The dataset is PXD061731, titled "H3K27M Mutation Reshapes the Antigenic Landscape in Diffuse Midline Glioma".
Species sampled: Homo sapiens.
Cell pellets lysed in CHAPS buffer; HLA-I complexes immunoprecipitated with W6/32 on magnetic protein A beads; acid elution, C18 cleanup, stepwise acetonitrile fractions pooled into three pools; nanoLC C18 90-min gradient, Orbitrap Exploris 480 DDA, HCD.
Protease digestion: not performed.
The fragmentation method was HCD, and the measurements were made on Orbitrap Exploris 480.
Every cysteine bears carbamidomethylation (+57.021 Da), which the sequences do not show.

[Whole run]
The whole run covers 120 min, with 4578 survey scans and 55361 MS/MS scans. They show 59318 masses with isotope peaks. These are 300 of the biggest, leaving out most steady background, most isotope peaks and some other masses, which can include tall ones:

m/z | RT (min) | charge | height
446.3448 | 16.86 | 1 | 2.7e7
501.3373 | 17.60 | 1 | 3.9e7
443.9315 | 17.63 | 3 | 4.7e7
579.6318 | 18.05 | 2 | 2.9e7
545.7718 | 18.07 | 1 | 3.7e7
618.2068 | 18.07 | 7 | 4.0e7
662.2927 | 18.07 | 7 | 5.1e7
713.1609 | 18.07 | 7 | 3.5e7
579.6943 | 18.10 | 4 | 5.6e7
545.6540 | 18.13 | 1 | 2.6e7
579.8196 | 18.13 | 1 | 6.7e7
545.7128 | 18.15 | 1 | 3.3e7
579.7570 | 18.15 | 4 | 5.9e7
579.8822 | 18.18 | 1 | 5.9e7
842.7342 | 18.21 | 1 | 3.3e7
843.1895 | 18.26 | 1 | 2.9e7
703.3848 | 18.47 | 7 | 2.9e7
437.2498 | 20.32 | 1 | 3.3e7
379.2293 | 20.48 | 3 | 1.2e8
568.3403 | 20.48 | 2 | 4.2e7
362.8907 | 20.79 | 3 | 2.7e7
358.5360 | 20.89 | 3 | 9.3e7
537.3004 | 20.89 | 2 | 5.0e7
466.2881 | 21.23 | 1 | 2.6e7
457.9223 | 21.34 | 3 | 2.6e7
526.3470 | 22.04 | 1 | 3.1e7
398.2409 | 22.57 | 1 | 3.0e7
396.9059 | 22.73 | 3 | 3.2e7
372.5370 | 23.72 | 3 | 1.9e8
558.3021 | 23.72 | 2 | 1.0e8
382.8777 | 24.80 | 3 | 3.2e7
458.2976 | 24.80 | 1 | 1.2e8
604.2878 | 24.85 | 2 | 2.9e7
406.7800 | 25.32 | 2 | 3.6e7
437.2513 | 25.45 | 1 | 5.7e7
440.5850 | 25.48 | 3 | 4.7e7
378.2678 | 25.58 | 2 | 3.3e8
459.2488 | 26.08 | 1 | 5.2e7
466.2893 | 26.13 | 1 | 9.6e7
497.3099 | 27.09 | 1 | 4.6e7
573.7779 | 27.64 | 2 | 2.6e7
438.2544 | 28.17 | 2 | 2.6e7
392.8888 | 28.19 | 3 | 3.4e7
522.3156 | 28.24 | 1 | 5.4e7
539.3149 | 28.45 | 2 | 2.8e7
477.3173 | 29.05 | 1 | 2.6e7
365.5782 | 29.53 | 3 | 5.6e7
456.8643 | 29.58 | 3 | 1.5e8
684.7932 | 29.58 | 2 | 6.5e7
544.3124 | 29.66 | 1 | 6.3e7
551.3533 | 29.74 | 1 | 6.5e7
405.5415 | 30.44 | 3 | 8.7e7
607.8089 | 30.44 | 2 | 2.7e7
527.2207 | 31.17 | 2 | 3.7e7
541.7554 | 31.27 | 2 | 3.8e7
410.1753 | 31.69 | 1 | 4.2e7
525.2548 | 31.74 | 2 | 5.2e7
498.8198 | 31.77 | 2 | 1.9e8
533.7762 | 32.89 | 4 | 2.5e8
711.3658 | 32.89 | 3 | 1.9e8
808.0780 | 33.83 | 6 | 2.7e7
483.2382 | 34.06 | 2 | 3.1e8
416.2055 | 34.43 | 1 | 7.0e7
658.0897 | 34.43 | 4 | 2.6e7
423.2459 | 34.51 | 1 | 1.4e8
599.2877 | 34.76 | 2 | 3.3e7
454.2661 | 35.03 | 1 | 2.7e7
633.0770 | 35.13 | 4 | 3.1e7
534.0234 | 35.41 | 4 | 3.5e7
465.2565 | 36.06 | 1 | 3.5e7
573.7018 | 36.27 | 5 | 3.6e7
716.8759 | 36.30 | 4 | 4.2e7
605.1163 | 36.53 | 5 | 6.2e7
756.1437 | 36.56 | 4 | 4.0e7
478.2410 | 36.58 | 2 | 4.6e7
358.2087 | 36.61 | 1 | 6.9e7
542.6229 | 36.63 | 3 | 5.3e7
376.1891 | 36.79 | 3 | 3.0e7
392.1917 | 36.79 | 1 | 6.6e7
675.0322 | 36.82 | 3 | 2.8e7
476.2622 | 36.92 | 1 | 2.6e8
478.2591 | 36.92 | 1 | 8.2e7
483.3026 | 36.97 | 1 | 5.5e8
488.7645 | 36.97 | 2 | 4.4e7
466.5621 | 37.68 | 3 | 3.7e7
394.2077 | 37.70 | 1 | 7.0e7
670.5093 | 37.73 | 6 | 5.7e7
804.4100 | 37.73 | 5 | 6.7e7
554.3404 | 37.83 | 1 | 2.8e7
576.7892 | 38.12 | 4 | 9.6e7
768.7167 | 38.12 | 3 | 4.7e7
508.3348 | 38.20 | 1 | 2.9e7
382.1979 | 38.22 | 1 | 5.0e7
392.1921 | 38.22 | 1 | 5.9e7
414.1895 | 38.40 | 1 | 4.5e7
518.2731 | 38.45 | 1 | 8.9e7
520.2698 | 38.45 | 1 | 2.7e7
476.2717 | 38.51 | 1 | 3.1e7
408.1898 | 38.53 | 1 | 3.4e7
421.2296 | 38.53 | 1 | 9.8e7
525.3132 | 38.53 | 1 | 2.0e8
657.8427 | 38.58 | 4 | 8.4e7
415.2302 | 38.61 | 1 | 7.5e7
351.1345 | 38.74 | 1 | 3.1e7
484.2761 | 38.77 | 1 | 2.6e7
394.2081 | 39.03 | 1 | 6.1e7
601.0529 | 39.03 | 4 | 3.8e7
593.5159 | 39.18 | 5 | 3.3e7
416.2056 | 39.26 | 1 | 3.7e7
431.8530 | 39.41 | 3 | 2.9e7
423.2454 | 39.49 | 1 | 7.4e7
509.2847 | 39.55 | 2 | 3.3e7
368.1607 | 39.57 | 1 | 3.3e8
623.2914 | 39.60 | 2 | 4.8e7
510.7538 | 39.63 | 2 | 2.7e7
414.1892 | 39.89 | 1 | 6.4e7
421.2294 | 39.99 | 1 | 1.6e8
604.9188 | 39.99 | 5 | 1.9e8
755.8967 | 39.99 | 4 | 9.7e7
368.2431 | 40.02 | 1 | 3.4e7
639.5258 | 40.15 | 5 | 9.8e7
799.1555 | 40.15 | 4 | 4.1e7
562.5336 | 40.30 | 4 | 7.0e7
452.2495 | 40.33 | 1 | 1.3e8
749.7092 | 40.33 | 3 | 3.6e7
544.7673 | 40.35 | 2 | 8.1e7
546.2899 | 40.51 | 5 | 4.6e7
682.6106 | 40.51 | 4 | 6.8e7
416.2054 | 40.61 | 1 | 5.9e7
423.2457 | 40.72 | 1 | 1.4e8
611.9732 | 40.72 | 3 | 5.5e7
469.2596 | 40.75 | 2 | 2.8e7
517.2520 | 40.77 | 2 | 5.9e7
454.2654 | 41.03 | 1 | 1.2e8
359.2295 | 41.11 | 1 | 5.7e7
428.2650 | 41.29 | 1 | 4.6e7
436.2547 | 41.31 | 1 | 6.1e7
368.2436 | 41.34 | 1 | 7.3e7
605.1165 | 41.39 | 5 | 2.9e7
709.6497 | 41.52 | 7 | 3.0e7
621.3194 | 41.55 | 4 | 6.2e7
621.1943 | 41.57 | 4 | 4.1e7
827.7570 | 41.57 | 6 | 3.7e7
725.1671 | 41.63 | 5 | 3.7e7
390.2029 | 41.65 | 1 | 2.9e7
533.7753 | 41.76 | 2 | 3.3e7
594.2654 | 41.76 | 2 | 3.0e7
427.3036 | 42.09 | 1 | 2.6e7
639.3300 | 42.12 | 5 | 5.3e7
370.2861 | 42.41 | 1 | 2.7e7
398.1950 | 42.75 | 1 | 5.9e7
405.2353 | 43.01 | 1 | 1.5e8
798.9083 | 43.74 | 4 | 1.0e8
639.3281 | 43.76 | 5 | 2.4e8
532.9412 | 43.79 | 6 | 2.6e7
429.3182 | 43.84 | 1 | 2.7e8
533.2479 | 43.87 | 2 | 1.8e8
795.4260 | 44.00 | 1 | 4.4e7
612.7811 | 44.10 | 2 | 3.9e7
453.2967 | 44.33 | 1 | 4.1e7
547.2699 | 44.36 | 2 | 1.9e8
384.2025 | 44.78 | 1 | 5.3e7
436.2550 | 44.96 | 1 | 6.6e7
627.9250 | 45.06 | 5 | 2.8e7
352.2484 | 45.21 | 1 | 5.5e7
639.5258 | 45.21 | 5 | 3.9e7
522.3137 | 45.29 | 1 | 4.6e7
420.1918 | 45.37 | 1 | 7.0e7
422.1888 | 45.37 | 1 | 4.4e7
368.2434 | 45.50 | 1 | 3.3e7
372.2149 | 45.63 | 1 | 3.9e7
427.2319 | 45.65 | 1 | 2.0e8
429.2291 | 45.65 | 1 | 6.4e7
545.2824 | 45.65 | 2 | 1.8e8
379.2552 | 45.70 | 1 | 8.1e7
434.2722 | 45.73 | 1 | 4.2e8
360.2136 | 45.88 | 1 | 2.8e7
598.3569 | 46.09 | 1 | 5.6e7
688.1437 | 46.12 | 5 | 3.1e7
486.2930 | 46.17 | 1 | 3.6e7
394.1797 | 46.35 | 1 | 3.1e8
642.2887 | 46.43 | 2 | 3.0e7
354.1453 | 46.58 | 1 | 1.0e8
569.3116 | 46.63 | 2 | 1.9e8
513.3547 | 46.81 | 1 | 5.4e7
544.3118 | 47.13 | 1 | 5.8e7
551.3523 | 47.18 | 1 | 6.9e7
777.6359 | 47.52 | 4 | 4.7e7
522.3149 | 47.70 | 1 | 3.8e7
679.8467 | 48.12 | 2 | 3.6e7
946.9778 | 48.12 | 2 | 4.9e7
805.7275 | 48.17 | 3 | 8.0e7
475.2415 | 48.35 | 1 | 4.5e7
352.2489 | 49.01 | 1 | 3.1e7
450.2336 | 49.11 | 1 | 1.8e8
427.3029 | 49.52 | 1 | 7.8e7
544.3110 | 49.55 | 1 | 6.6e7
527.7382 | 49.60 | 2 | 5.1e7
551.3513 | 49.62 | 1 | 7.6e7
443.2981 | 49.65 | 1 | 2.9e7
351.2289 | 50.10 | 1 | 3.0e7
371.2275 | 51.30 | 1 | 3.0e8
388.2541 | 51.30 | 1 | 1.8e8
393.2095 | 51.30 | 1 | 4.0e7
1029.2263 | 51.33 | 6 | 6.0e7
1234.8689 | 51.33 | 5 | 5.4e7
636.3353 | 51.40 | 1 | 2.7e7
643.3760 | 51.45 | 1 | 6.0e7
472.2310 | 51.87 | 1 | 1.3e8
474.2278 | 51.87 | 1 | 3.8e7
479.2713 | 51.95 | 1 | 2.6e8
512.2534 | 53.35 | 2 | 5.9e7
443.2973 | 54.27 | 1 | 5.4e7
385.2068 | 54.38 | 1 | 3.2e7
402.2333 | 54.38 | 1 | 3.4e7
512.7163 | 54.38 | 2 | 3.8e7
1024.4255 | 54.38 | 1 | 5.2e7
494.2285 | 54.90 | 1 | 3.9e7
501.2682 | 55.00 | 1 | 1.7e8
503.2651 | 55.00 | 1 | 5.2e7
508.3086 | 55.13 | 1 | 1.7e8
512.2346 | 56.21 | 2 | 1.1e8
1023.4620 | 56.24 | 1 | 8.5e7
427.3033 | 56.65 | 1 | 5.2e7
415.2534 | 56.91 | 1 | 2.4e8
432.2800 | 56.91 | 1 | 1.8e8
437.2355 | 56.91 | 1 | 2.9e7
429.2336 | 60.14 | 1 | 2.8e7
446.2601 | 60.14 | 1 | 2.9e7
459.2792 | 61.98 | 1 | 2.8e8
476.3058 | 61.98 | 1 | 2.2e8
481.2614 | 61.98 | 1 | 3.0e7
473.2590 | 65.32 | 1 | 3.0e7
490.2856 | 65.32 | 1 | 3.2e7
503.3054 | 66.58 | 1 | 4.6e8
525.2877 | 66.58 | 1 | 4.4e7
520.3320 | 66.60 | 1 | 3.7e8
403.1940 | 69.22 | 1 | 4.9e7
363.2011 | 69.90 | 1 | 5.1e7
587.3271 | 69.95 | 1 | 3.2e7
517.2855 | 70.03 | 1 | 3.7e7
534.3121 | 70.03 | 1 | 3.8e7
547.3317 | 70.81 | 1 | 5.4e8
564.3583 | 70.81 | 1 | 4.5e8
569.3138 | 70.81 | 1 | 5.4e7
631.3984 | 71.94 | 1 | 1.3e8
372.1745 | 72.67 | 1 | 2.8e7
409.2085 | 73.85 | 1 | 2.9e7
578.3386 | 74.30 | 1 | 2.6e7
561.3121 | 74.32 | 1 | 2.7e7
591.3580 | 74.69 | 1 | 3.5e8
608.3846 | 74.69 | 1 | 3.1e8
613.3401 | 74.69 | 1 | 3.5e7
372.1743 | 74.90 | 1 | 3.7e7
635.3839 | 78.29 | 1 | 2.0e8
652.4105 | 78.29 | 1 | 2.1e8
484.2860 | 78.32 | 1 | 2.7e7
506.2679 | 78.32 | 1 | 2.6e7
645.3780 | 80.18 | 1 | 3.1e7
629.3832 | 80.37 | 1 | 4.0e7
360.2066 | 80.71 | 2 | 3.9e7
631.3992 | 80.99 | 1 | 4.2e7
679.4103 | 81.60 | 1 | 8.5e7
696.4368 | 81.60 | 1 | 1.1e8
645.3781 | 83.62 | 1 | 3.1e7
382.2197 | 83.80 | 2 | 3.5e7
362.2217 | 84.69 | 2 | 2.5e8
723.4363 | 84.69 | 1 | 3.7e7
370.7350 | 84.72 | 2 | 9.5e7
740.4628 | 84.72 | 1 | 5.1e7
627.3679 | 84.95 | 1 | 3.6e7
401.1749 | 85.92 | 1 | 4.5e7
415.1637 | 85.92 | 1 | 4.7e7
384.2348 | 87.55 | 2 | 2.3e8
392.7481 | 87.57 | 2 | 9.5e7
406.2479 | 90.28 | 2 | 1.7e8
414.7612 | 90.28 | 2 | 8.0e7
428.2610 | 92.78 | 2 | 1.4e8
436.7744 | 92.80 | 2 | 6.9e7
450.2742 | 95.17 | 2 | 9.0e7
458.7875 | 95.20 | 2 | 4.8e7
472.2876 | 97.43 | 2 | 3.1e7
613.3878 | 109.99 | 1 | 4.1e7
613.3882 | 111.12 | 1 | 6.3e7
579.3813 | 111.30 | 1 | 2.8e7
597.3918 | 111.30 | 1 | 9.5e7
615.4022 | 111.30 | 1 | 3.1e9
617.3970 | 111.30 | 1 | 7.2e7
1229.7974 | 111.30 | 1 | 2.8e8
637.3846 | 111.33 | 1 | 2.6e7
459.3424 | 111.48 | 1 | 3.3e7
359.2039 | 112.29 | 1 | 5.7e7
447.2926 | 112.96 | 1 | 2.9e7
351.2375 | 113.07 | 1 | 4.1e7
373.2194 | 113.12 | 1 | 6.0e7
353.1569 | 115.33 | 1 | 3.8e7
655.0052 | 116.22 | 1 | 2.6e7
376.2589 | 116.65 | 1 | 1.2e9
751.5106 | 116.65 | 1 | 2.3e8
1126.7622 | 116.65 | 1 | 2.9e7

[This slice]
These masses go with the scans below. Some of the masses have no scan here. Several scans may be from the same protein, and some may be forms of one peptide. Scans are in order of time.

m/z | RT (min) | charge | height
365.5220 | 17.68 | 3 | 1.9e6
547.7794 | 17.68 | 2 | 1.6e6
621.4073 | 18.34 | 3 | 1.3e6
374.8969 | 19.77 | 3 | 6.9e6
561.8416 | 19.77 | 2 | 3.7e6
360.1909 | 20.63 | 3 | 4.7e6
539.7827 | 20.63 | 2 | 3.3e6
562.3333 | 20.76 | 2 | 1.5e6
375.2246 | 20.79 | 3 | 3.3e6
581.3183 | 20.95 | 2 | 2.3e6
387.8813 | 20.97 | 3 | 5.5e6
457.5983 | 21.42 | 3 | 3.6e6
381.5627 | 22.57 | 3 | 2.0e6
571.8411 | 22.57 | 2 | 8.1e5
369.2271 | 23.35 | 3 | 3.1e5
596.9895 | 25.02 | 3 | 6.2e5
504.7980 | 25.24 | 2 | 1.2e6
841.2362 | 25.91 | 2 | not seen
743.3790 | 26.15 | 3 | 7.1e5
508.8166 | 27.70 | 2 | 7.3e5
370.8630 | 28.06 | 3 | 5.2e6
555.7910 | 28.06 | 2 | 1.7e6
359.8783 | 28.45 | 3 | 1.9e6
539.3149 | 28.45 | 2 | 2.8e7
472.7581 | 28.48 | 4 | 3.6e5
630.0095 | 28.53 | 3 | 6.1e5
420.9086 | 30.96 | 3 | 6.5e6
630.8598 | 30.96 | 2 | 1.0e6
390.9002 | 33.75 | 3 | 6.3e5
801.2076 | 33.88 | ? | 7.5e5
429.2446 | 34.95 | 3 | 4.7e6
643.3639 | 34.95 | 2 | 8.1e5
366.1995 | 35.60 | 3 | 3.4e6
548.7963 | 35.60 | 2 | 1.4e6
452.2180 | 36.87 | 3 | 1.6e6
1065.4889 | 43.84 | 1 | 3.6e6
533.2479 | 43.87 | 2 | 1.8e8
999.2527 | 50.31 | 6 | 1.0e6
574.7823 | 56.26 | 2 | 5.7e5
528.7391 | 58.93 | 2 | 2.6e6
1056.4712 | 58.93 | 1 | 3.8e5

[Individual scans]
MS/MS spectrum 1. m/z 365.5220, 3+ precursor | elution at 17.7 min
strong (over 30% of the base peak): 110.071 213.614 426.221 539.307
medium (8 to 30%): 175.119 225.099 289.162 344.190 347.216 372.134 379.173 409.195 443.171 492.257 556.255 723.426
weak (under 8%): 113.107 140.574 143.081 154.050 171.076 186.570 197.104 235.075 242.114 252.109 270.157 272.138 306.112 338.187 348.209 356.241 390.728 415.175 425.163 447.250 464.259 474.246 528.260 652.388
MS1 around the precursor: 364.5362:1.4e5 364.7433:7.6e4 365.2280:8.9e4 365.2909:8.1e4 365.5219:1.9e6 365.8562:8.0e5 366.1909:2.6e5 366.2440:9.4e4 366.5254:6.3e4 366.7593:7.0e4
Suggested sequence: HSM(+15.99)ALIHNR
Posterior probability: 99%
Fragment ions:
- H immonium, 110.071
- y1, 175.119
- b3(2+), 186.570
- a2, 197.104
- y3(2+), 213.614
- b2, 225.099
- int(SM(+15.99)), 235.075
- int(HN), 252.109
- y4(2+), 270.157
- y2-NH3, 272.138
- y2, 289.162
- int(SM(+15.99)A), 306.112
- parent-CH4SO(3+), 344.190
- b3, 372.134
- b4-CH4SO, 379.173
- y3-NH3, 409.195
- a4, 415.175
- b4-H2O, 425.163
- y3, 426.221
- b4, 443.171
- b5-CH4SO, 492.257
- a5, 528.260
- y4, 539.307
- b5, 556.255
- y5, 652.388
- y6, 723.426

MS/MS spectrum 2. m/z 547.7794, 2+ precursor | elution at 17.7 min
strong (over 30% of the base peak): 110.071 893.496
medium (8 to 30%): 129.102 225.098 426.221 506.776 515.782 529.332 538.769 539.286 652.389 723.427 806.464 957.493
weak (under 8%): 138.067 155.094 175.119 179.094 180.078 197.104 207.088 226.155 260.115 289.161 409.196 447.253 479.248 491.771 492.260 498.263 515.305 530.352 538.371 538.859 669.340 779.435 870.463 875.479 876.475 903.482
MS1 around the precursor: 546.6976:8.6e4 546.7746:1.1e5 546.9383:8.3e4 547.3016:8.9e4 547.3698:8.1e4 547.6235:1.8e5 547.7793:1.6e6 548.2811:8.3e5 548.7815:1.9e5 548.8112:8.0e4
The same neutral mass as scan 1, in a different charge state and at about the same time. Shared peaks include that scan's b2, y1, y2, y3, y5 and y6.
Suggested sequence: HSM(+15.99)ALIHNR
Posterior probability: 99%
Fragment ions:
- H immonium, 110.071
- y1, 175.119
- a2, 197.104
- b2-H2O, 207.088
- b2, 225.098
- y2, 289.161
- y3-NH3, 409.196
- y3, 426.221
- y8-CH4SO(2+), 447.253
- y8(2+), 479.248
- b5-CH4SO, 492.260
- parent-CH4SO(2+), 515.782
- parent-H2O(2+), 538.769
- y5, 652.389
- b6, 669.340
- y6, 723.427
- y7-CH4SO, 806.464
- y7, 870.463
- y8-CH4SO, 893.496
- y8, 957.493

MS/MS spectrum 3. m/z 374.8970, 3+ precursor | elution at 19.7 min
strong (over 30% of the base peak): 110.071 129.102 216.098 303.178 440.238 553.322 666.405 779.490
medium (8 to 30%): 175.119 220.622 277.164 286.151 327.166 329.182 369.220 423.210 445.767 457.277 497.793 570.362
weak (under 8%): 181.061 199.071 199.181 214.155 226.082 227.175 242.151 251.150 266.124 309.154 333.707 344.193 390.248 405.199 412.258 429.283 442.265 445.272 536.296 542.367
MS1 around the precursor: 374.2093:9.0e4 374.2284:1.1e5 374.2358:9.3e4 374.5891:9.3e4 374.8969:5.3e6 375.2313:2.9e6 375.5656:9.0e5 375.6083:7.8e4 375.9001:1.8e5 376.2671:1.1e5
Suggested sequence: KSQLIIHQR
Posterior probability: 80%
Could also be: KSQLLLHQR (prob. 15%)
Leucine and isoleucine cannot be told apart here.
Fragment ions (best match):
- H immonium, 110.071
- y1, 175.119
- int(LI-CO), 199.181
- int(QL-CO), 214.155
- int(SQ), 216.098
- y3(2+), 220.622
- int(LI), 227.175
- int(QL), 242.151
- int(IH), 251.150
- int(HQ), 266.124
- y4(2+), 277.164
- y2-NH3, 286.151
- y2, 303.178
- b3-NH3, 327.166
- int(SQL), 329.182
- y5(2+), 333.707
- b3, 344.193
- parent-NH3(3+), 369.220
- y6(2+), 390.248
- y3-NH3, 423.210
- a4, 429.283
- y3, 440.238
- int(SQLI), 442.265
- y7-NH3(2+), 445.767
- b4, 457.277
- y8(2+), 497.793
- y4-NH3, 536.296
- a5, 542.367
- y4, 553.322
- b5, 570.362
- y5, 666.405
- y6, 779.490

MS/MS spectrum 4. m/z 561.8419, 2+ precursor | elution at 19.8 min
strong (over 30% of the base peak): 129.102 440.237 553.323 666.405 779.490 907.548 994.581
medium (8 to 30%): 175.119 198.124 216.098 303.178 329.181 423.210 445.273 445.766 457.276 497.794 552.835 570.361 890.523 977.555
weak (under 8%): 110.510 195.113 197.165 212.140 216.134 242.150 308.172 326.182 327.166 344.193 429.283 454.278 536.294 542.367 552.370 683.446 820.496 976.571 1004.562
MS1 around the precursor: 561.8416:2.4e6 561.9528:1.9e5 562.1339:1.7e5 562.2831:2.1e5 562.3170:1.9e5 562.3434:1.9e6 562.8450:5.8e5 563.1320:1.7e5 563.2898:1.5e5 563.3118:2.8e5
Suggested sequence: KSQLIIHQR
Posterior probability: 80%
Could also be: KSQLLLHQR (prob. 15%)
Leucine and isoleucine cannot be told apart here.
Fragment ions (best match):
- y1, 175.119
- b2-H2O, 198.124
- int(SQ), 216.098
- b2, 216.134
- int(QL), 242.150
- y2, 303.178
- b3-H2O, 326.182
- b3-NH3, 327.166
- int(SQL), 329.181
- b3, 344.193
- y3-NH3, 423.210
- a4, 429.283
- y3, 440.237
- y7-NH3(2+), 445.766
- y7(2+), 454.278
- b4, 457.276
- y8(2+), 497.794
- y4-NH3, 536.294
- a5, 542.367
- parent-H2O(2+), 552.835
- y4, 553.323
- b5, 570.361
- y5, 666.405
- b6, 683.446
- y6, 779.490
- y7-NH3, 890.523
- y7, 907.548
- y8-H2O, 976.571
- y8-NH3, 977.555
- y8, 994.581

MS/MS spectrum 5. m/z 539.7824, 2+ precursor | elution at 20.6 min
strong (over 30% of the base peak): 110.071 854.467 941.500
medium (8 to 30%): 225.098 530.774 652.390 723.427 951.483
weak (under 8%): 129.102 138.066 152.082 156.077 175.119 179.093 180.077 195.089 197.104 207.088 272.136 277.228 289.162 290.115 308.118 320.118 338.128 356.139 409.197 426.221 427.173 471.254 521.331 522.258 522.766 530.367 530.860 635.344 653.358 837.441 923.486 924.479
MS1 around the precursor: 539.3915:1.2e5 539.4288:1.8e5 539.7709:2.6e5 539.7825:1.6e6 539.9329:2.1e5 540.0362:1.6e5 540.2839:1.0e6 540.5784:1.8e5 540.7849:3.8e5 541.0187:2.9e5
Compared with scan 1, the neutral mass is about 15.99 Da lighter. Recurring here: that scan's b2, y1, y2, y3, y5 and y6. Moved by the same mass: that scan's b3 to 356.139, b4 to 427.173.
Suggested sequence: HSMALIHNR
Posterior probability: 99%
Fragment ions:
- H immonium, 110.071
- y1, 175.119
- a2, 197.104
- b2-H2O, 207.088
- b2, 225.098
- y2-NH3, 272.136
- y2, 289.162
- int(SMA), 290.115
- b3-H2O, 338.128
- b3, 356.139
- y3-NH3, 409.197
- y3, 426.221
- b4, 427.173
- y8(2+), 471.254
- parent-H2O(2+), 530.774
- y5, 652.390
- y6, 723.427
- y7-NH3, 837.441
- y7, 854.467
- y8-H2O, 923.486
- y8-NH3, 924.479
- y8, 941.500

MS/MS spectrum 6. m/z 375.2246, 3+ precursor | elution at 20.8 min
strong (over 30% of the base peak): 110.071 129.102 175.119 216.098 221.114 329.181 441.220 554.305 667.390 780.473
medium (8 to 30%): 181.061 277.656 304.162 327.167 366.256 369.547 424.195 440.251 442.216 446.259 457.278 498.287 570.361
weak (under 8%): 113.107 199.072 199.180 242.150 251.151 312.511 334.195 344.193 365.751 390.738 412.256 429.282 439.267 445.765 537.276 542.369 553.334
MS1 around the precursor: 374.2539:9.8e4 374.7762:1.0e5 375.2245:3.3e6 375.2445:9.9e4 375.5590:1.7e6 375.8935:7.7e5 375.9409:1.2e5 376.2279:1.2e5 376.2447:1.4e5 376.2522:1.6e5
Suggested sequence: KSQLIIHER
Posterior probability: 99%
Fragment ions:
- H immonium, 110.071
- y1, 175.119
- int(SQ), 216.098
- y3(2+), 221.114
- int(QL), 242.150
- int(IH), 251.151
- y4(2+), 277.656
- y2, 304.162
- b3-NH3, 327.167
- int(SQL), 329.181
- y5(2+), 334.195
- b3, 344.193
- parent-NH3(3+), 369.547
- y6(2+), 390.738
- y3-NH3, 424.195
- a4, 429.282
- b4-H2O, 439.267
- b4-NH3, 440.251
- y3, 441.220
- y7-H2O(2+), 445.765
- y7-NH3(2+), 446.259
- b4, 457.278
- y8(2+), 498.287
- y4-NH3, 537.276
- a5, 542.369
- b5-NH3, 553.334
- y4, 554.305
- b5, 570.361
- y5, 667.390
- y6, 780.473

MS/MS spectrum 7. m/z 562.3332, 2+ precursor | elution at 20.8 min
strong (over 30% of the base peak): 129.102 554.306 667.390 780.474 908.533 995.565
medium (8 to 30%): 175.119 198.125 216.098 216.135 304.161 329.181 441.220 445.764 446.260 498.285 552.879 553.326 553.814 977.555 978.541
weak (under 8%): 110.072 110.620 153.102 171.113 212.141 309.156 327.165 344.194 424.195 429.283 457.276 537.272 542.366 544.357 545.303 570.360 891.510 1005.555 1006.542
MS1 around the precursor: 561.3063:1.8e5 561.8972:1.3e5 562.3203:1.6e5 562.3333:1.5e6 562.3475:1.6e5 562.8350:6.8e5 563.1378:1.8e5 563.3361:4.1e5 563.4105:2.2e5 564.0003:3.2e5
The same neutral mass as scan 6, in a different charge state and at about the same time. Recurring here: that scan's b5, y1, y2, y3, y4, y5, y6 and y8(2+).
Suggested sequence: KSQLIIHER
Posterior probability: 99%
Fragment ions:
- H immonium, 110.072
- y1, 175.119
- b2-H2O, 198.125
- int(SQ), 216.098
- b2, 216.135
- y2, 304.161
- b3-NH3, 327.165
- int(SQL), 329.181
- b3, 344.194
- y3-NH3, 424.195
- a4, 429.283
- y3, 441.220
- y7-H2O(2+), 445.764
- y7-NH3(2+), 446.260
- b4, 457.276
- y8(2+), 498.285
- a5, 542.366
- parent-H2O(2+), 553.326
- y4, 554.306
- b5, 570.360
- y5, 667.390
- y6, 780.474
- y7-NH3, 891.510
- y7, 908.533
- y8-H2O, 977.555
- y8-NH3, 978.541
- y8, 995.565

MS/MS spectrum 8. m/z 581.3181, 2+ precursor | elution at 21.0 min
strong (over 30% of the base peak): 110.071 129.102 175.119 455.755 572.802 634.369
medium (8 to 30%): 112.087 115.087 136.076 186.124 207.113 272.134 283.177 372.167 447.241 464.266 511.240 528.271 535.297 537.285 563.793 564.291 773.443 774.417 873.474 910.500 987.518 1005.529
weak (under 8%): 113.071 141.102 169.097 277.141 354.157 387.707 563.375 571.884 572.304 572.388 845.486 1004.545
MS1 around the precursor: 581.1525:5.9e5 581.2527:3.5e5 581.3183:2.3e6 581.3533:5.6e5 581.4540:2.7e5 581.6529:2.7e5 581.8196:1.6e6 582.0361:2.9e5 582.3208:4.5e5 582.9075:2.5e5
Suggested sequence: AYHRVFVNR
Posterior probability: 99%
Fragment ions:
- H immonium, 110.071
- R-NH3 immonium, 112.087
- Y immonium, 136.076
- y1, 175.119
- a2, 207.113
- y2-NH3, 272.134
- b3-H2O, 354.157
- b3, 372.167
- b6(2+), 387.707
- y7-NH3(2+), 455.755
- y7(2+), 464.266
- b4-NH3, 511.240
- b4, 528.271
- y4, 535.297
- y8-NH3(2+), 537.285
- parent-NH3(2+), 572.802
- y5, 634.369
- y6-NH3, 773.443
- b7, 873.474
- y7-NH3, 910.500
- b8, 987.518

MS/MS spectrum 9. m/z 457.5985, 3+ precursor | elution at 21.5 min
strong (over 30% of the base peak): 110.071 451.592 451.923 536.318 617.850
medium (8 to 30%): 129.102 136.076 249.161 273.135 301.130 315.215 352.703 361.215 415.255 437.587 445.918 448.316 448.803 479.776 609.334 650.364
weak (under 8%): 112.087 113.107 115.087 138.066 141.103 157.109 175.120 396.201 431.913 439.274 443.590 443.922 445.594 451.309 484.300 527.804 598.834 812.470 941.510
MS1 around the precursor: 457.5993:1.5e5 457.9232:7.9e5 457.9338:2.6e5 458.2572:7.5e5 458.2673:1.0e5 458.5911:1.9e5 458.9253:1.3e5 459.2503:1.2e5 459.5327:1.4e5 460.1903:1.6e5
Suggested sequence: RIAPPDRRFSR
Posterior probability: 60%
Fragment ions:
- R-NH3 immonium, 112.087
- y1-H2O, 157.109
- y1, 175.120
- y5-NH3(2+), 352.703
- y5(2+), 361.215
- parent-H2O(3+), 451.592
- parent-NH3(3+), 451.923
- b10(2+), 598.834
- b6, 650.364

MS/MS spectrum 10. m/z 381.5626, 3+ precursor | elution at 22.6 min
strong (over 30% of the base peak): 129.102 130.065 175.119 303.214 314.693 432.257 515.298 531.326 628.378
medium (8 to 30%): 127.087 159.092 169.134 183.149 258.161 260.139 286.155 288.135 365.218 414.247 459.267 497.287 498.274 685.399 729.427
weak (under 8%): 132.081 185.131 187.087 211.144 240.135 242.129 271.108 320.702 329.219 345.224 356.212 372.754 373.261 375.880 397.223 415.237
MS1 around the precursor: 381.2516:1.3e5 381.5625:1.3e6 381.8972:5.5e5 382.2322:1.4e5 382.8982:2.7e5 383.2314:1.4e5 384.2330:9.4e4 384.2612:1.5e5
Suggested sequence: KVWTPVEKR
Posterior probability: 99%
Fragment ions:
- W immonium, 159.092
- y1, 175.119
- b2-NH3, 211.144
- int(VW-CO), 258.161
- int(WT-CO), 260.139
- int(VW), 286.155
- int(WT), 288.135
- y2, 303.214
- y5(2+), 314.693
- b6(2+), 356.212
- y6(2+), 365.218
- b3-NH3, 397.223
- b3, 414.247
- y3, 432.257
- b4-H2O, 497.287
- b4-NH3, 498.274
- b4, 515.298
- y4, 531.326
- y5, 628.378
- y6, 729.427

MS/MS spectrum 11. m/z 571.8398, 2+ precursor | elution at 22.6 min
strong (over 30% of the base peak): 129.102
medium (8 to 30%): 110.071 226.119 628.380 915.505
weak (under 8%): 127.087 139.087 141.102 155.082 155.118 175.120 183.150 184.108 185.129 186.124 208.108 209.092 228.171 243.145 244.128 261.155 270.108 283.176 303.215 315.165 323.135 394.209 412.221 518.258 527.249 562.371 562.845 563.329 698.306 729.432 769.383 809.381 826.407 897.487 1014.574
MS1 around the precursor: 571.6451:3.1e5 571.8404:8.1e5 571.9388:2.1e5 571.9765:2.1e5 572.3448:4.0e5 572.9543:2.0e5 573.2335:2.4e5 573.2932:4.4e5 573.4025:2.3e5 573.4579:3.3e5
Same neutral mass as scan 10, in a different charge state and at about the same time. The peaks in common include that scan's y1, y2, y5 and y6.
Suggested sequence: KVWTPVEKR
Posterior probability: 99%
Fragment ions:
- y1, 175.120
- b2, 228.171
- y2, 303.215
- b7-NH3(2+), 412.221
- parent-NH3(2+), 563.329
- y5, 628.380
- y6, 729.432
- y7, 915.505
- y8, 1014.574

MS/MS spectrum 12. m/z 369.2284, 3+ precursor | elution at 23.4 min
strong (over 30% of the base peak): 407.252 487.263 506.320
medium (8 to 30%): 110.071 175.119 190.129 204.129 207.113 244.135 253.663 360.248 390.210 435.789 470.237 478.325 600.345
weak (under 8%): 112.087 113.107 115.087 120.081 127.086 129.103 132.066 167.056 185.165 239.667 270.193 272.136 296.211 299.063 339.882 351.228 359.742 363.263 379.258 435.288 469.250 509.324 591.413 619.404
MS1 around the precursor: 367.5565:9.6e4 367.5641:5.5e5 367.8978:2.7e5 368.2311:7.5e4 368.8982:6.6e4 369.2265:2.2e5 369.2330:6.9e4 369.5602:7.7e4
Suggested sequence: RIHVLPTNR
Posterior probability: 90%
Fragment ions:
- H immonium, 110.071
- R-NH3 immonium, 112.087
- b2-NH3(2+), 127.086
- y1, 175.119
- b3(2+), 204.129
- y4(2+), 244.135
- b4(2+), 253.663
- b2, 270.193
- y2-NH3, 272.136
- a3, 379.258
- y3, 390.210
- b3, 407.252
- y4-H2O, 469.250
- y4-NH3, 470.237
- a4, 478.325
- y4, 487.263
- b4, 506.320
- a5, 591.413
- y5, 600.345
- b5, 619.404

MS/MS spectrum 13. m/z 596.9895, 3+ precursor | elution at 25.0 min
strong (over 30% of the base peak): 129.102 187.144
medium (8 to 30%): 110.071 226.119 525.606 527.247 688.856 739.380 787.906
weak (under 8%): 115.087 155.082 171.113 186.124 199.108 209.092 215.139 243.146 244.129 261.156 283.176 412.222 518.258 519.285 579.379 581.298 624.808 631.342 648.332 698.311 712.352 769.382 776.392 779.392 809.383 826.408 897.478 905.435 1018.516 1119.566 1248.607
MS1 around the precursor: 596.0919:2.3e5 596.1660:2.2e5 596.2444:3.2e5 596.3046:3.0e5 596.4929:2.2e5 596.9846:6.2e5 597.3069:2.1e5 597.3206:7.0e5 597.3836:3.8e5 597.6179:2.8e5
Suggested sequence: TLPTKETIEQEKRSE
Posterior probability: 90%
Fragment ions:
- a2, 187.144
- b2, 215.139
- y4, 519.285
- y13(3+), 525.606
- y10(2+), 624.808
- y5, 648.332
- y11(2+), 688.856
- y12(2+), 739.380
- y6, 776.392
- y13-NH3(2+), 779.392
- y13(2+), 787.906
- y7, 905.435
- y8, 1018.516
- y9, 1119.566
- y10, 1248.607

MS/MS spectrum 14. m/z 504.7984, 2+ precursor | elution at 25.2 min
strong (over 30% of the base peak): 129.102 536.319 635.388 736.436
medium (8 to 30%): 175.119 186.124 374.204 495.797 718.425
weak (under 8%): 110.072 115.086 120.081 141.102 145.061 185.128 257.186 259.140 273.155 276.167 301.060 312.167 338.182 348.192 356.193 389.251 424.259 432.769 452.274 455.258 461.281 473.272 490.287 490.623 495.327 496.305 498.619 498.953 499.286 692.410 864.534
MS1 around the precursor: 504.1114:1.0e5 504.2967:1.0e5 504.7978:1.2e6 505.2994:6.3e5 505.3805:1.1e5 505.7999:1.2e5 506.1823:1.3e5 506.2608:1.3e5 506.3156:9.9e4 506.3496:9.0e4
Suggested sequence: SGKTVFITR
Posterior probability: 99%
Fragment ions:
- F immonium, 120.081
- b2, 145.061
- y1, 175.119
- int(GK), 186.124
- y2-NH3, 259.140
- b3, 273.155
- y2, 276.167
- int(TVF), 348.192
- b4-H2O, 356.193
- b4, 374.204
- y3, 389.251
- y7-NH3(2+), 424.259
- y7(2+), 432.769
- y8-H2O(2+), 452.274
- b5-H2O, 455.258
- y8(2+), 461.281
- b5, 473.272
- y4, 536.319
- y5, 635.388
- y6-H2O, 718.425
- y6, 736.436
- y7, 864.534

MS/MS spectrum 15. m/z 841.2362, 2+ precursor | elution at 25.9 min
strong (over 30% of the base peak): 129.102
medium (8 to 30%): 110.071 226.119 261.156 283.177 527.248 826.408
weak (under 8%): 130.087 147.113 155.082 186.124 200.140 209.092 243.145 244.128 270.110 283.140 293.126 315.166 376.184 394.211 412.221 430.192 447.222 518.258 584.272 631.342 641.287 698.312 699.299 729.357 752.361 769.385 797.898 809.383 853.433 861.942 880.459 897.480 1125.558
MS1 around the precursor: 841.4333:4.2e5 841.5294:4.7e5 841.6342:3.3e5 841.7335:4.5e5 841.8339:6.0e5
Suggested sequence: no reliable match

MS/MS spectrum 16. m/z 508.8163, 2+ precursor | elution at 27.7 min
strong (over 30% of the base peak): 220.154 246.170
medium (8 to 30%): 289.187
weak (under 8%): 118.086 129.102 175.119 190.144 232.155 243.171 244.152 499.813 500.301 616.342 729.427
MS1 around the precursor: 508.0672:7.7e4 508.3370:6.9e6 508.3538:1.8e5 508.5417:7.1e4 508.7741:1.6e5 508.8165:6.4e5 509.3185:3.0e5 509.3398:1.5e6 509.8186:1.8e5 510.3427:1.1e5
Suggested sequence: RTSASIILR
Posterior probability: 90%
Fragment ions:
- y1, 175.119
- parent-H2O(2+), 499.813
- parent-NH3(2+), 500.301
- b6, 616.342
- b7, 729.427

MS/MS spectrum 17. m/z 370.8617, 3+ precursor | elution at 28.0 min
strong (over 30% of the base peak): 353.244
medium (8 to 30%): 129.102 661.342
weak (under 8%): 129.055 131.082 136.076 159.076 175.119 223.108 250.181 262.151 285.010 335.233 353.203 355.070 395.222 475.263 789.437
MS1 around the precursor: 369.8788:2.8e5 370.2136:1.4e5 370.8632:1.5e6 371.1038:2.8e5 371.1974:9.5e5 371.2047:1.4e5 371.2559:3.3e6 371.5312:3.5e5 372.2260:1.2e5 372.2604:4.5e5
Suggested sequence: ASYKWNVSR
Posterior probability: 99%
Fragment ions:
- a2, 131.082
- Y immonium, 136.076
- b2, 159.076
- y1, 175.119
- y2, 262.151
- y6(2+), 395.222
- y4, 475.263
- y5, 661.342
- y6, 789.437

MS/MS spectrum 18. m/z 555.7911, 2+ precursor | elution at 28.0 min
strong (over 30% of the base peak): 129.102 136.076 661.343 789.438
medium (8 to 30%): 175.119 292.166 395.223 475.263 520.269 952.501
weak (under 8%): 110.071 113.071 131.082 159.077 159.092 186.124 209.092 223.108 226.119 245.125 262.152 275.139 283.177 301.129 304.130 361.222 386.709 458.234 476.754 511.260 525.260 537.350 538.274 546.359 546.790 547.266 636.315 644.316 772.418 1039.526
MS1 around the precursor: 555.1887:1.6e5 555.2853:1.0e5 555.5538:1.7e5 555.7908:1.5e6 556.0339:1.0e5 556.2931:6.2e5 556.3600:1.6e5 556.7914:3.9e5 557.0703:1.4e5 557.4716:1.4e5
Same neutral mass as scan 17, in a different charge state and at about the same time. Shared peaks include that scan's b2, y1, y2, y4, y5, y6 and y6(2+).
Suggested sequence: ASYKWNVSR
Posterior probability: 99%
Fragment ions:
- a2, 131.082
- Y immonium, 136.076
- b2, 159.077
- W immonium, 159.092
- y1, 175.119
- y2-NH3, 245.125
- y2, 262.152
- int(YK), 292.166
- int(WN), 301.129
- b3-H2O, 304.130
- y3, 361.222
- y6-NH3(2+), 386.709
- y6(2+), 395.223
- y4-NH3, 458.234
- y4, 475.263
- y7(2+), 476.754
- y8-H2O(2+), 511.260
- y8(2+), 520.269
- b5, 636.315
- y5-NH3, 644.316
- y5, 661.343
- y6-NH3, 772.418
- y6, 789.438
- y7, 952.501
- y8, 1039.526

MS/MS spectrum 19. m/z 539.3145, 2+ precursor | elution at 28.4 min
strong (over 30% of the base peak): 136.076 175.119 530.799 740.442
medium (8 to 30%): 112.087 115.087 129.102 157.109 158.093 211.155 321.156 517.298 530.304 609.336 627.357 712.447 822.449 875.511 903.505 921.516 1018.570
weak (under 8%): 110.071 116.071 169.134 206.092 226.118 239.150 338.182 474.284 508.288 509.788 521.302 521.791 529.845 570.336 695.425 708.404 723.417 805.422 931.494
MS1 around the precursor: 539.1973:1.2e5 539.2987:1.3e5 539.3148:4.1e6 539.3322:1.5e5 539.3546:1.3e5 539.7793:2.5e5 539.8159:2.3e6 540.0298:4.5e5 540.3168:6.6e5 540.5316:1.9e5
Suggested sequence: RVNVTGIYR
Posterior probability: 99%
Fragment ions:
- R-NH3 immonium, 112.087
- Y immonium, 136.076
- y1-H2O, 157.109
- y1-NH3, 158.093
- y1, 175.119
- b2-NH3, 239.150
- y2-NH3, 321.156
- y2, 338.182
- y4, 508.288
- parent-H2O(2+), 530.304
- parent-NH3(2+), 530.799
- b5, 570.336
- y5, 609.336
- b6, 627.357
- y6, 708.404
- a7, 712.447
- b7-NH3, 723.417
- b7, 740.442
- y7-NH3, 805.422
- y7, 822.449
- a8, 875.511
- b8, 903.505
- y8, 921.516

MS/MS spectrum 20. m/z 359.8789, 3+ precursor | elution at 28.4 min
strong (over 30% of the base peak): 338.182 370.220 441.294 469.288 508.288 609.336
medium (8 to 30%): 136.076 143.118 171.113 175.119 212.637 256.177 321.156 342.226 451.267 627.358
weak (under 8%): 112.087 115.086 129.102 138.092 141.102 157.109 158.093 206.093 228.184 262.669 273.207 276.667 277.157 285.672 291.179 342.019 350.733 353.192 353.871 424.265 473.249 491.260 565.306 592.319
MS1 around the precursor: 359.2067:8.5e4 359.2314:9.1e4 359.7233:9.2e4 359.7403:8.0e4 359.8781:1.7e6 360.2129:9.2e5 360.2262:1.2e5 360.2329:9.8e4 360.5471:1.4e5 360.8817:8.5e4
The same neutral mass as scan 19, at another charge and at about the same time. Recurring here: that scan's b6, y1, y2, y4 and y5.
Suggested sequence: RVNVTGIYR
Posterior probability: 99%
Fragment ions:
- R-NH3 immonium, 112.087
- Y immonium, 136.076
- int(GI-CO), 143.118
- y1-H2O, 157.109
- y1-NH3, 158.093
- int(GI), 171.113
- y1, 175.119
- a2, 228.184
- b2, 256.177
- b5-H2O(2+), 276.667
- b5-NH3(2+), 277.157
- b5(2+), 285.672
- y2-NH3, 321.156
- y2, 338.182
- a3, 342.226
- b3-NH3, 353.192
- parent-H2O(3+), 353.871
- b3, 370.220
- a4, 441.294
- y3, 451.267
- b4, 469.288
- y4-NH3, 491.260
- y4, 508.288
- y5, 609.336
- b6, 627.358

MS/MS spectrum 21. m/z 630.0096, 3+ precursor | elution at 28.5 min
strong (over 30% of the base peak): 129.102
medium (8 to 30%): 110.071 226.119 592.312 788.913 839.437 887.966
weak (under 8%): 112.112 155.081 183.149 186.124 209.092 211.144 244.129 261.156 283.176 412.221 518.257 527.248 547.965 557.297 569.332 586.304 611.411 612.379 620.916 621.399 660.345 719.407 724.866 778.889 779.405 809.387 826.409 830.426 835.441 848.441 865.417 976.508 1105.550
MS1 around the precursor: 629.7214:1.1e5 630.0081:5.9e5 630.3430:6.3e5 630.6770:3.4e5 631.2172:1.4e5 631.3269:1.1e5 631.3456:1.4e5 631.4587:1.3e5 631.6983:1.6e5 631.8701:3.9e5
Suggested sequence: LPTKETIEQEKRSEIS
Posterior probability: 99%
Fragment ions:
- a2, 183.149
- b2, 211.144
- int(PTKET), 557.297
- b5, 569.332
- y15(3+), 592.312
- y11(2+), 660.345
- y6, 719.407
- y12(2+), 724.866
- y13(2+), 788.913
- b14(2+), 835.441
- y14(2+), 839.437
- y7, 848.441
- y15(2+), 887.966
- y8, 976.508
- y9, 1105.550

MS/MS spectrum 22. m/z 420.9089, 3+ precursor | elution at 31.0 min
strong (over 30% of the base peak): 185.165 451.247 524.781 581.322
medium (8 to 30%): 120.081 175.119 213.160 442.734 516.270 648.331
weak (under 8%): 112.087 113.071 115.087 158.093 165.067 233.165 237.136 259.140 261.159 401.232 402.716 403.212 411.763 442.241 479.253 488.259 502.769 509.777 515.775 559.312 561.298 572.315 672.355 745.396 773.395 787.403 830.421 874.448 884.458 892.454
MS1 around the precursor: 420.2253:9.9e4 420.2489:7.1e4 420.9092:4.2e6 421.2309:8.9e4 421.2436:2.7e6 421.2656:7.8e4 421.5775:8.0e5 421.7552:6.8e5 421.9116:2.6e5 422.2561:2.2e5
Suggested sequence: VIFPRSPSTTR
Posterior probability: 99%
Fragment ions:
- R-NH3 immonium, 112.087
- F immonium, 120.081
- y1-NH3, 158.093
- y1, 175.119
- a2, 185.165
- b2, 213.160
- int(IF-CO), 233.165
- y2-NH3, 259.140
- int(IF), 261.159
- int(FPR), 401.232
- y7(2+), 402.716
- y8-H2O(2+), 442.241
- y8-NH3(2+), 442.734
- y8(2+), 451.247
- int(FPRS), 488.259
- y9-H2O(2+), 515.775
- y9-NH3(2+), 516.270
- y9(2+), 524.781
- y5, 561.298
- y10-H2O(2+), 572.315
- y10(2+), 581.322
- y6, 648.331
- y7-NH3, 787.403
- y8-NH3, 884.458

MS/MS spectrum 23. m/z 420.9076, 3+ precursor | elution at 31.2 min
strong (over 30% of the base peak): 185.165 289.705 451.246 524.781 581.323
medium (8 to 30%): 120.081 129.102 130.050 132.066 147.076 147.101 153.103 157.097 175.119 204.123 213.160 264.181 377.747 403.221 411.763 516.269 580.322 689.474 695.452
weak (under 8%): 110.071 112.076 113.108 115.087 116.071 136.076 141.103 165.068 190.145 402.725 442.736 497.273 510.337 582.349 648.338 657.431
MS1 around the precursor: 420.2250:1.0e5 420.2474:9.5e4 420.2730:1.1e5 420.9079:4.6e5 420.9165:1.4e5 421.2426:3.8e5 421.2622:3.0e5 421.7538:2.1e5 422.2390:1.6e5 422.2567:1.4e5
Same precursor as scan 22 and at about the same time. The peaks in common include scan 22's b2, y1, y6, y8(2+), y9(2+) and y10(2+).
Suggested sequence: VIFPRSPSTTR
Posterior probability: 99%
Fragment ions:
- F immonium, 120.081
- y1, 175.119
- a2, 185.165
- b2, 213.160
- y8-NH3(2+), 442.736
- y8(2+), 451.246
- y9-NH3(2+), 516.269
- y9(2+), 524.781
- y10(2+), 581.323
- y6, 648.338

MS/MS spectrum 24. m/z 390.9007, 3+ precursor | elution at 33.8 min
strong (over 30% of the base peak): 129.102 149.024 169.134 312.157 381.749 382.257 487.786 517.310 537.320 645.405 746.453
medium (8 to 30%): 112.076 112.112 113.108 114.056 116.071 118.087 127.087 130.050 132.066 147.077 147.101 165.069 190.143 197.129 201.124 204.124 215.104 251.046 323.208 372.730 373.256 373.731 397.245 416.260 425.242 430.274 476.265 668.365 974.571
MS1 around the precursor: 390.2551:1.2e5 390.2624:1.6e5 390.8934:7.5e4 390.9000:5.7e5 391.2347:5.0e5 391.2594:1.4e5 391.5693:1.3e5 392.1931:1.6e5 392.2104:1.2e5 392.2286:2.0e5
Suggested sequence: PVDLTKTRLQ
Posterior probability: 99%
Fragment ions:
- y1-NH3, 130.050
- y1, 147.077
- a2, 169.134
- b2, 197.129
- int(VD), 215.104
- b3, 312.157
- y5(2+), 323.208
- y6(2+), 373.731
- a4, 397.245
- y3, 416.260
- b4, 425.242
- y7(2+), 430.274
- y8(2+), 487.786
- y4, 517.310
- y9(2+), 537.320
- y5, 645.405
- y6, 746.453
- y8, 974.571

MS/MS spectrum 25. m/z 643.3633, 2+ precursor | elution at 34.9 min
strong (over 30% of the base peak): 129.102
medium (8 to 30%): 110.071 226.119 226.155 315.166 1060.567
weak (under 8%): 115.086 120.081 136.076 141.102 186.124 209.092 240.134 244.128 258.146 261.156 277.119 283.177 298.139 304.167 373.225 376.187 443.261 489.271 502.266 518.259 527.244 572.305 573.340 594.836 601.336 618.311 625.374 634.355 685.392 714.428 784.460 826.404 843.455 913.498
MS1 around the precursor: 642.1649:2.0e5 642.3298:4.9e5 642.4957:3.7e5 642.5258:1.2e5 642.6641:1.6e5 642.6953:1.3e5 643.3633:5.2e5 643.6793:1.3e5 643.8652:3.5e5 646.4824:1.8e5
Suggested sequence: PKFEVIEKPQA
Posterior probability: 99%
Fragment ions:
- F immonium, 120.081
- b2, 226.155
- y3-NH3, 298.139
- y3, 315.166
- b3, 373.225
- int(FEV), 376.187
- y4, 443.261
- int(FEVI), 489.271
- b4, 502.266
- y5, 572.305
- a5, 573.340
- y10(2+), 594.836
- b5, 601.336
- parent-H2O(2+), 634.355
- y6, 685.392
- y7, 784.460
- b7, 843.455
- y8, 913.498
- y9, 1060.567

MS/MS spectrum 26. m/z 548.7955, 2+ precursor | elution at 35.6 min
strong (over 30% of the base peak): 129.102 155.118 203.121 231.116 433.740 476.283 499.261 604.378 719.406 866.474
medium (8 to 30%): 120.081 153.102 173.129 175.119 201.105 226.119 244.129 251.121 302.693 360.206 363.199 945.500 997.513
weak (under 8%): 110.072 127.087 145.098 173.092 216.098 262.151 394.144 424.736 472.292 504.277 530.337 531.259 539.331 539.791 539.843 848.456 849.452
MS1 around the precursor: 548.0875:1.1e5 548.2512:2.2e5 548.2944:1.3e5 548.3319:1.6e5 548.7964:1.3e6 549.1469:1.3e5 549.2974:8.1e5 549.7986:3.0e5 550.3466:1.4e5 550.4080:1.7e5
Suggested sequence: VMFDKITSR
Posterior probability: 99%
Fragment ions:
- F immonium, 120.081
- y1, 175.119
- a2, 203.121
- b2, 231.116
- int(DK), 244.129
- y2, 262.151
- y5(2+), 302.693
- y6(2+), 360.206
- y3, 363.199
- int(MFD), 394.144
- y7-H2O(2+), 424.736
- y7(2+), 433.740
- y4, 476.283
- y8(2+), 499.261
- parent-H2O(2+), 539.791
- y5, 604.378
- y6, 719.406
- y7-H2O, 848.456
- y7-NH3, 849.452
- y7, 866.474
- y8, 997.513

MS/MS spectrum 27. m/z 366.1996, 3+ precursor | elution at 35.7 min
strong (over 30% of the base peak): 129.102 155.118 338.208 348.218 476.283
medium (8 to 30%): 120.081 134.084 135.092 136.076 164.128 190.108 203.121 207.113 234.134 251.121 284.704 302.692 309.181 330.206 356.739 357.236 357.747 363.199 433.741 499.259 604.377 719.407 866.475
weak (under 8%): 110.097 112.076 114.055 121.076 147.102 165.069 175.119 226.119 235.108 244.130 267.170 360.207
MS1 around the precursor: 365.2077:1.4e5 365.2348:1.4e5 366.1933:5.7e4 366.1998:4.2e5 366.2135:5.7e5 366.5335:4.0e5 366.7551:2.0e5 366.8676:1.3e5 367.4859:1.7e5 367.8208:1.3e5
The same neutral mass as scan 26, at another charge and at about the same time. Shared peaks include scan 26's y4, y5, y5(2+), y6, y6(2+), y7, y7(2+) and y8(2+).
Suggested sequence: VMFDKITSR
Posterior probability: 99%
Fragment ions:
- F immonium, 120.081
- y1, 175.119
- a2, 203.121
- y5(2+), 302.692
- y6(2+), 360.207
- y3, 363.199
- y7(2+), 433.741
- y4, 476.283
- y8(2+), 499.259
- y5, 604.377
- y6, 719.407
- y7, 866.475

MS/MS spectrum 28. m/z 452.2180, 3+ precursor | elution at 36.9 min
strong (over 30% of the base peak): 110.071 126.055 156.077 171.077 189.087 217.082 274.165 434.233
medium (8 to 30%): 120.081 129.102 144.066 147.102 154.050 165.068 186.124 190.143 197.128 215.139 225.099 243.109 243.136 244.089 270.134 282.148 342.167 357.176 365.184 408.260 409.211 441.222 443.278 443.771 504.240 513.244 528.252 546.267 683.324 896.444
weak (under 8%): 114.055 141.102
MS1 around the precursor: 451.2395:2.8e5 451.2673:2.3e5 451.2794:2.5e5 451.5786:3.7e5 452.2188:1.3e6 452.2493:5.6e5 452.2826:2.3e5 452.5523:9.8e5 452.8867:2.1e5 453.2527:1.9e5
Suggested sequence: SEIENVHGFVSH
Posterior probability: 99%
Fragment ions:
- H immonium, 110.071
- F immonium, 120.081
- y1, 156.077
- a2, 189.087
- int(EI-CO), 215.139
- b2, 217.082
- y2-H2O, 225.099
- y2, 243.109
- int(EI), 243.136
- y6(2+), 342.167
- int(IEN), 357.176
- int(VHGF), 441.222
- y9-H2O(2+), 504.240
- y9(2+), 513.244
- y5-H2O, 528.252
- y5, 546.267
- y6, 683.324
- y8, 896.444

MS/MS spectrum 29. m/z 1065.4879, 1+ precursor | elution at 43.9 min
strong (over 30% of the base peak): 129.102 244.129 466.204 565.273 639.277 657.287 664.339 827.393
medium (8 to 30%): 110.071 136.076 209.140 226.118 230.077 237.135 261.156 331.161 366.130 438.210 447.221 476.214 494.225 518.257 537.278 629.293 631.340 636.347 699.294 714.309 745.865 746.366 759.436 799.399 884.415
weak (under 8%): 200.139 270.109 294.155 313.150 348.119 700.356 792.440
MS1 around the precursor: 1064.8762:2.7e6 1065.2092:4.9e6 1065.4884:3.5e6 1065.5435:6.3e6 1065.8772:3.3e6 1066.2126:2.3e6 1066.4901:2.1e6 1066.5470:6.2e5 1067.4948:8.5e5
Suggested sequence: YSDKYGLGY
Posterior probability: 99%
Fragment ions:
- Y immonium, 136.076
- int(SDK-H2O), 313.150
- int(SDK), 331.161
- b3, 366.130
- b4-H2O, 476.214
- b4, 494.225
- a5, 629.293
- b5-H2O, 639.277
- b5, 657.287
- b6, 714.309
- a7, 799.399
- b7, 827.393
- b8, 884.415

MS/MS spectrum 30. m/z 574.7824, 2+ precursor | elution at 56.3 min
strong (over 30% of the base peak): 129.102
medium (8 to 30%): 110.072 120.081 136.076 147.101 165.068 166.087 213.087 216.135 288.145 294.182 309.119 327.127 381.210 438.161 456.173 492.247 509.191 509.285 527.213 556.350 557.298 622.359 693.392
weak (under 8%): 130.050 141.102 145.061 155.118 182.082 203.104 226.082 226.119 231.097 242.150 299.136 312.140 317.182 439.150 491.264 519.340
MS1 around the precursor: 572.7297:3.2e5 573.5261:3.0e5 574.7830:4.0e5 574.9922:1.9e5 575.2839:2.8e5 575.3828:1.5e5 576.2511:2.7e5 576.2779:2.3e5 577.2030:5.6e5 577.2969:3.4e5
Suggested sequence: (-17.03)-QNTEALQSKF
Posterior probability: 99%
Fragment ions:
- F immonium, 120.081
- y1, 166.087
- int(TE-CO), 203.104
- int(TE-H2O), 213.087
- int(SK), 216.135
- b2, 226.082
- int(TE), 231.097
- int(LQ), 242.150
- y2, 294.182
- a3, 299.136
- b3-H2O, 309.119
- b3, 327.127
- y3, 381.210
- b4-H2O, 438.161
- b4-NH3, 439.150
- b4, 456.173
- y4-H2O, 491.264
- b9(2+), 492.247
- b5-H2O, 509.191
- b5, 527.213
- y5, 622.359
- y6, 693.392

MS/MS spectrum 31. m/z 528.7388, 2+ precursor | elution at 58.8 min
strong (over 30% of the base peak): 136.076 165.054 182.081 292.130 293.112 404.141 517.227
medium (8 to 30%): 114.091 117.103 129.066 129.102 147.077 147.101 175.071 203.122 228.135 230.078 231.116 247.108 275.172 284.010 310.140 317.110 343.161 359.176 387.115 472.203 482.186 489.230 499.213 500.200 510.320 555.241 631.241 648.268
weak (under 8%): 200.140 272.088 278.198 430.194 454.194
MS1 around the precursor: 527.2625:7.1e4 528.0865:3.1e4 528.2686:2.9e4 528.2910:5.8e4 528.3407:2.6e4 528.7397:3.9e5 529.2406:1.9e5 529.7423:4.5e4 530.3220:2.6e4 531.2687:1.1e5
Suggested sequence: SSDNIMVQY
Posterior probability: 99%
Fragment ions:
- Y immonium, 136.076
- a2, 147.077
- b2, 175.071
- y1, 182.081
- int(NI-CO), 200.140
- int(MV-CO), 203.122
- int(NI), 228.135
- int(DN), 230.078
- int(MV), 231.116
- b3-H2O, 272.088
- y2-H2O, 292.130
- y2-NH3, 293.112
- y2, 310.140
- int(SDN), 317.110
- int(DNI), 343.161
- int(NIM), 359.176
- b4-NH3, 387.115
- b4, 404.141
- int(SDNI), 430.194
- a5, 489.230
- b5-H2O, 499.213
- b5-NH3, 500.200
- b5, 517.227
- b6-NH3, 631.241
- b6, 648.268

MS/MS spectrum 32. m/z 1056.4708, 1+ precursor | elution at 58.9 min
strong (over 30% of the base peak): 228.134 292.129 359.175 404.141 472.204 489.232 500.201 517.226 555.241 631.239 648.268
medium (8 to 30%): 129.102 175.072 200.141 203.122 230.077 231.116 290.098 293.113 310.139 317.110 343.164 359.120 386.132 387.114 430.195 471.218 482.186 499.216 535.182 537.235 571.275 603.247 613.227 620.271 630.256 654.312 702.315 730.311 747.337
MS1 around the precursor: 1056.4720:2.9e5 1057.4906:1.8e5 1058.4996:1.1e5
The same neutral mass as scan 31, in a different charge state and at about the same time. The peaks in common include that scan's b2, b4, b5, b6 and y2.
Suggested sequence: SSDNIMVQY
Posterior probability: 99%
Fragment ions:
- b2, 175.072
- int(NI-CO), 200.141
- int(MV-CO), 203.122
- int(NI), 228.134
- int(DN), 230.077
- int(MV), 231.116
- b3, 290.098
- y2-H2O, 292.129
- y2, 310.139
- int(SDN), 317.110
- int(DNI), 343.164
- int(NIM), 359.175
- b4-H2O, 386.132
- b4-NH3, 387.114
- b4, 404.141
- int(SDNI), 430.195
- a5, 489.232
- b5-H2O, 499.216
- b5-NH3, 500.201
- b5, 517.226
- a6, 620.271
- b6-H2O, 630.256
- b6-NH3, 631.239
- b6, 648.268
- b7-NH3, 730.311
- b7, 747.337

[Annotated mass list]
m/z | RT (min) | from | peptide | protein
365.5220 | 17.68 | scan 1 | HSM(+15.99)ALIHNR | MCM4
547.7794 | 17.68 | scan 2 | HSM(+15.99)ALIHNR | MCM4
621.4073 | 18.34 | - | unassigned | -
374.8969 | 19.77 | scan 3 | KSQLIIHQR (I or L uncertain) | ZNF268 (or a close relative)
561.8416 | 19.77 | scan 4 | KSQLIIHQR (I or L uncertain) | ZNF268 (or a close relative)
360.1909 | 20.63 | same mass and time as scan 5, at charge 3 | HSMALIHNR | MCM4
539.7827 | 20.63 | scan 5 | HSMALIHNR | MCM4
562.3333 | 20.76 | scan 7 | KSQLIIHER | ZNF268
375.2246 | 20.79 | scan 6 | KSQLIIHER | ZNF268
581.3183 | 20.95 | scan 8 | AYHRVFVNR | NT5C2
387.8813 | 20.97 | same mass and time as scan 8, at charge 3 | AYHRVFVNR | NT5C2
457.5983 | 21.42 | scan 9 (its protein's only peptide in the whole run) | RIAPPDRRFSR (uncertain) | POM121 (or a close relative), if the peptide is right (rests on one peptide)
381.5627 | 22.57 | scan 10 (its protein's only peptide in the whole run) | KVWTPVEKR | FAM53B (rests on one peptide)
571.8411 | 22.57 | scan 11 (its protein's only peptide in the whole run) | KVWTPVEKR | FAM53B (rests on one peptide)
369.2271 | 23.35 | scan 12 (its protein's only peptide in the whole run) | RIHVLPTNR | KANSL2 (rests on one peptide)
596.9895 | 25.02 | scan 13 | TLPTKETIEQEKRSE | TMSB10
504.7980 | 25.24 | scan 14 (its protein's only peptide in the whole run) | SGKTVFITR | CC2D2A (rests on one peptide)
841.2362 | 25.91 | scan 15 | unassigned | -
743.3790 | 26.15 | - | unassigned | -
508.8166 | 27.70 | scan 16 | RTSASIILR | TCP1
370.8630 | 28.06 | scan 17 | ASYKWNVSR | PRPF8
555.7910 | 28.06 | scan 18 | ASYKWNVSR | PRPF8
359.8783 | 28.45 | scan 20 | RVNVTGIYR | MCM4
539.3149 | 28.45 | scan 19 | RVNVTGIYR | MCM4
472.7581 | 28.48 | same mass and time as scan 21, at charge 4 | LPTKETIEQEKRSEIS | TMSB10
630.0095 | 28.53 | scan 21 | LPTKETIEQEKRSEIS | TMSB10
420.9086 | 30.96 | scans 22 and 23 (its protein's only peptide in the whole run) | VIFPRSPSTTR | NEDD4 (rests on one peptide)
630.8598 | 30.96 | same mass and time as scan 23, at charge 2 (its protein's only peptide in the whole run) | VIFPRSPSTTR | NEDD4 (rests on one peptide)
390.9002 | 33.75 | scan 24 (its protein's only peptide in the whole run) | PVDLTKTRLQ | SLC25A14 (rests on one peptide)
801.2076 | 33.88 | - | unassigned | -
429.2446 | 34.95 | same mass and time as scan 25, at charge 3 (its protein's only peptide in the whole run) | PKFEVIEKPQA | ATP5PF (rests on one peptide)
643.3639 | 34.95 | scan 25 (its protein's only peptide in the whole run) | PKFEVIEKPQA | ATP5PF (rests on one peptide)
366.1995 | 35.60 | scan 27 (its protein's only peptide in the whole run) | VMFDKITSR | RRM1 (rests on one peptide)
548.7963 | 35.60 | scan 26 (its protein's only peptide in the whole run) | VMFDKITSR | RRM1 (rests on one peptide)
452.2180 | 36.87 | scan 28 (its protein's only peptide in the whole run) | SEIENVHGFVSH | DLG1 (rests on one peptide)
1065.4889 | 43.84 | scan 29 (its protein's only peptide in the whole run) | YSDKYGLGY | PLK1 (rests on one peptide)
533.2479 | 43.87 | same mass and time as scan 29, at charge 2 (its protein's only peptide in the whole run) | YSDKYGLGY | PLK1 (rests on one peptide)
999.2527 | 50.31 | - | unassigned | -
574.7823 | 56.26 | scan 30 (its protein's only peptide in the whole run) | (-17.03)-QNTEALQSKF | DECR1 (rests on one peptide)
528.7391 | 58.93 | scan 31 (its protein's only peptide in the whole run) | SSDNIMVQY | COPG2 (or a close relative) (rests on one peptide)
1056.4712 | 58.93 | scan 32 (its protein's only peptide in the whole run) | SSDNIMVQY | COPG2 (or a close relative) (rests on one peptide)

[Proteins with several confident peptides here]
- Scans 1, 2, 5, 19 and 20: 2 peptides of DNA replication licensing factor MCM4 (MCM4, P33991). These scans cover residues 335-343 and 387-395 of its 863 residues.
- Scans 3, 4, 6 and 7: 2 peptides of Zinc finger protein 268 (ZNF268, Q14587). These scans cover residues 400-408 and 540-548 of its 947 residues. 1 of the peptides could also come from a close relative.
- Scans 13 and 21: 2 peptides of Thymosin beta-10 (TMSB10, P63313). These scans cover residues 28-44 of its 44 residues.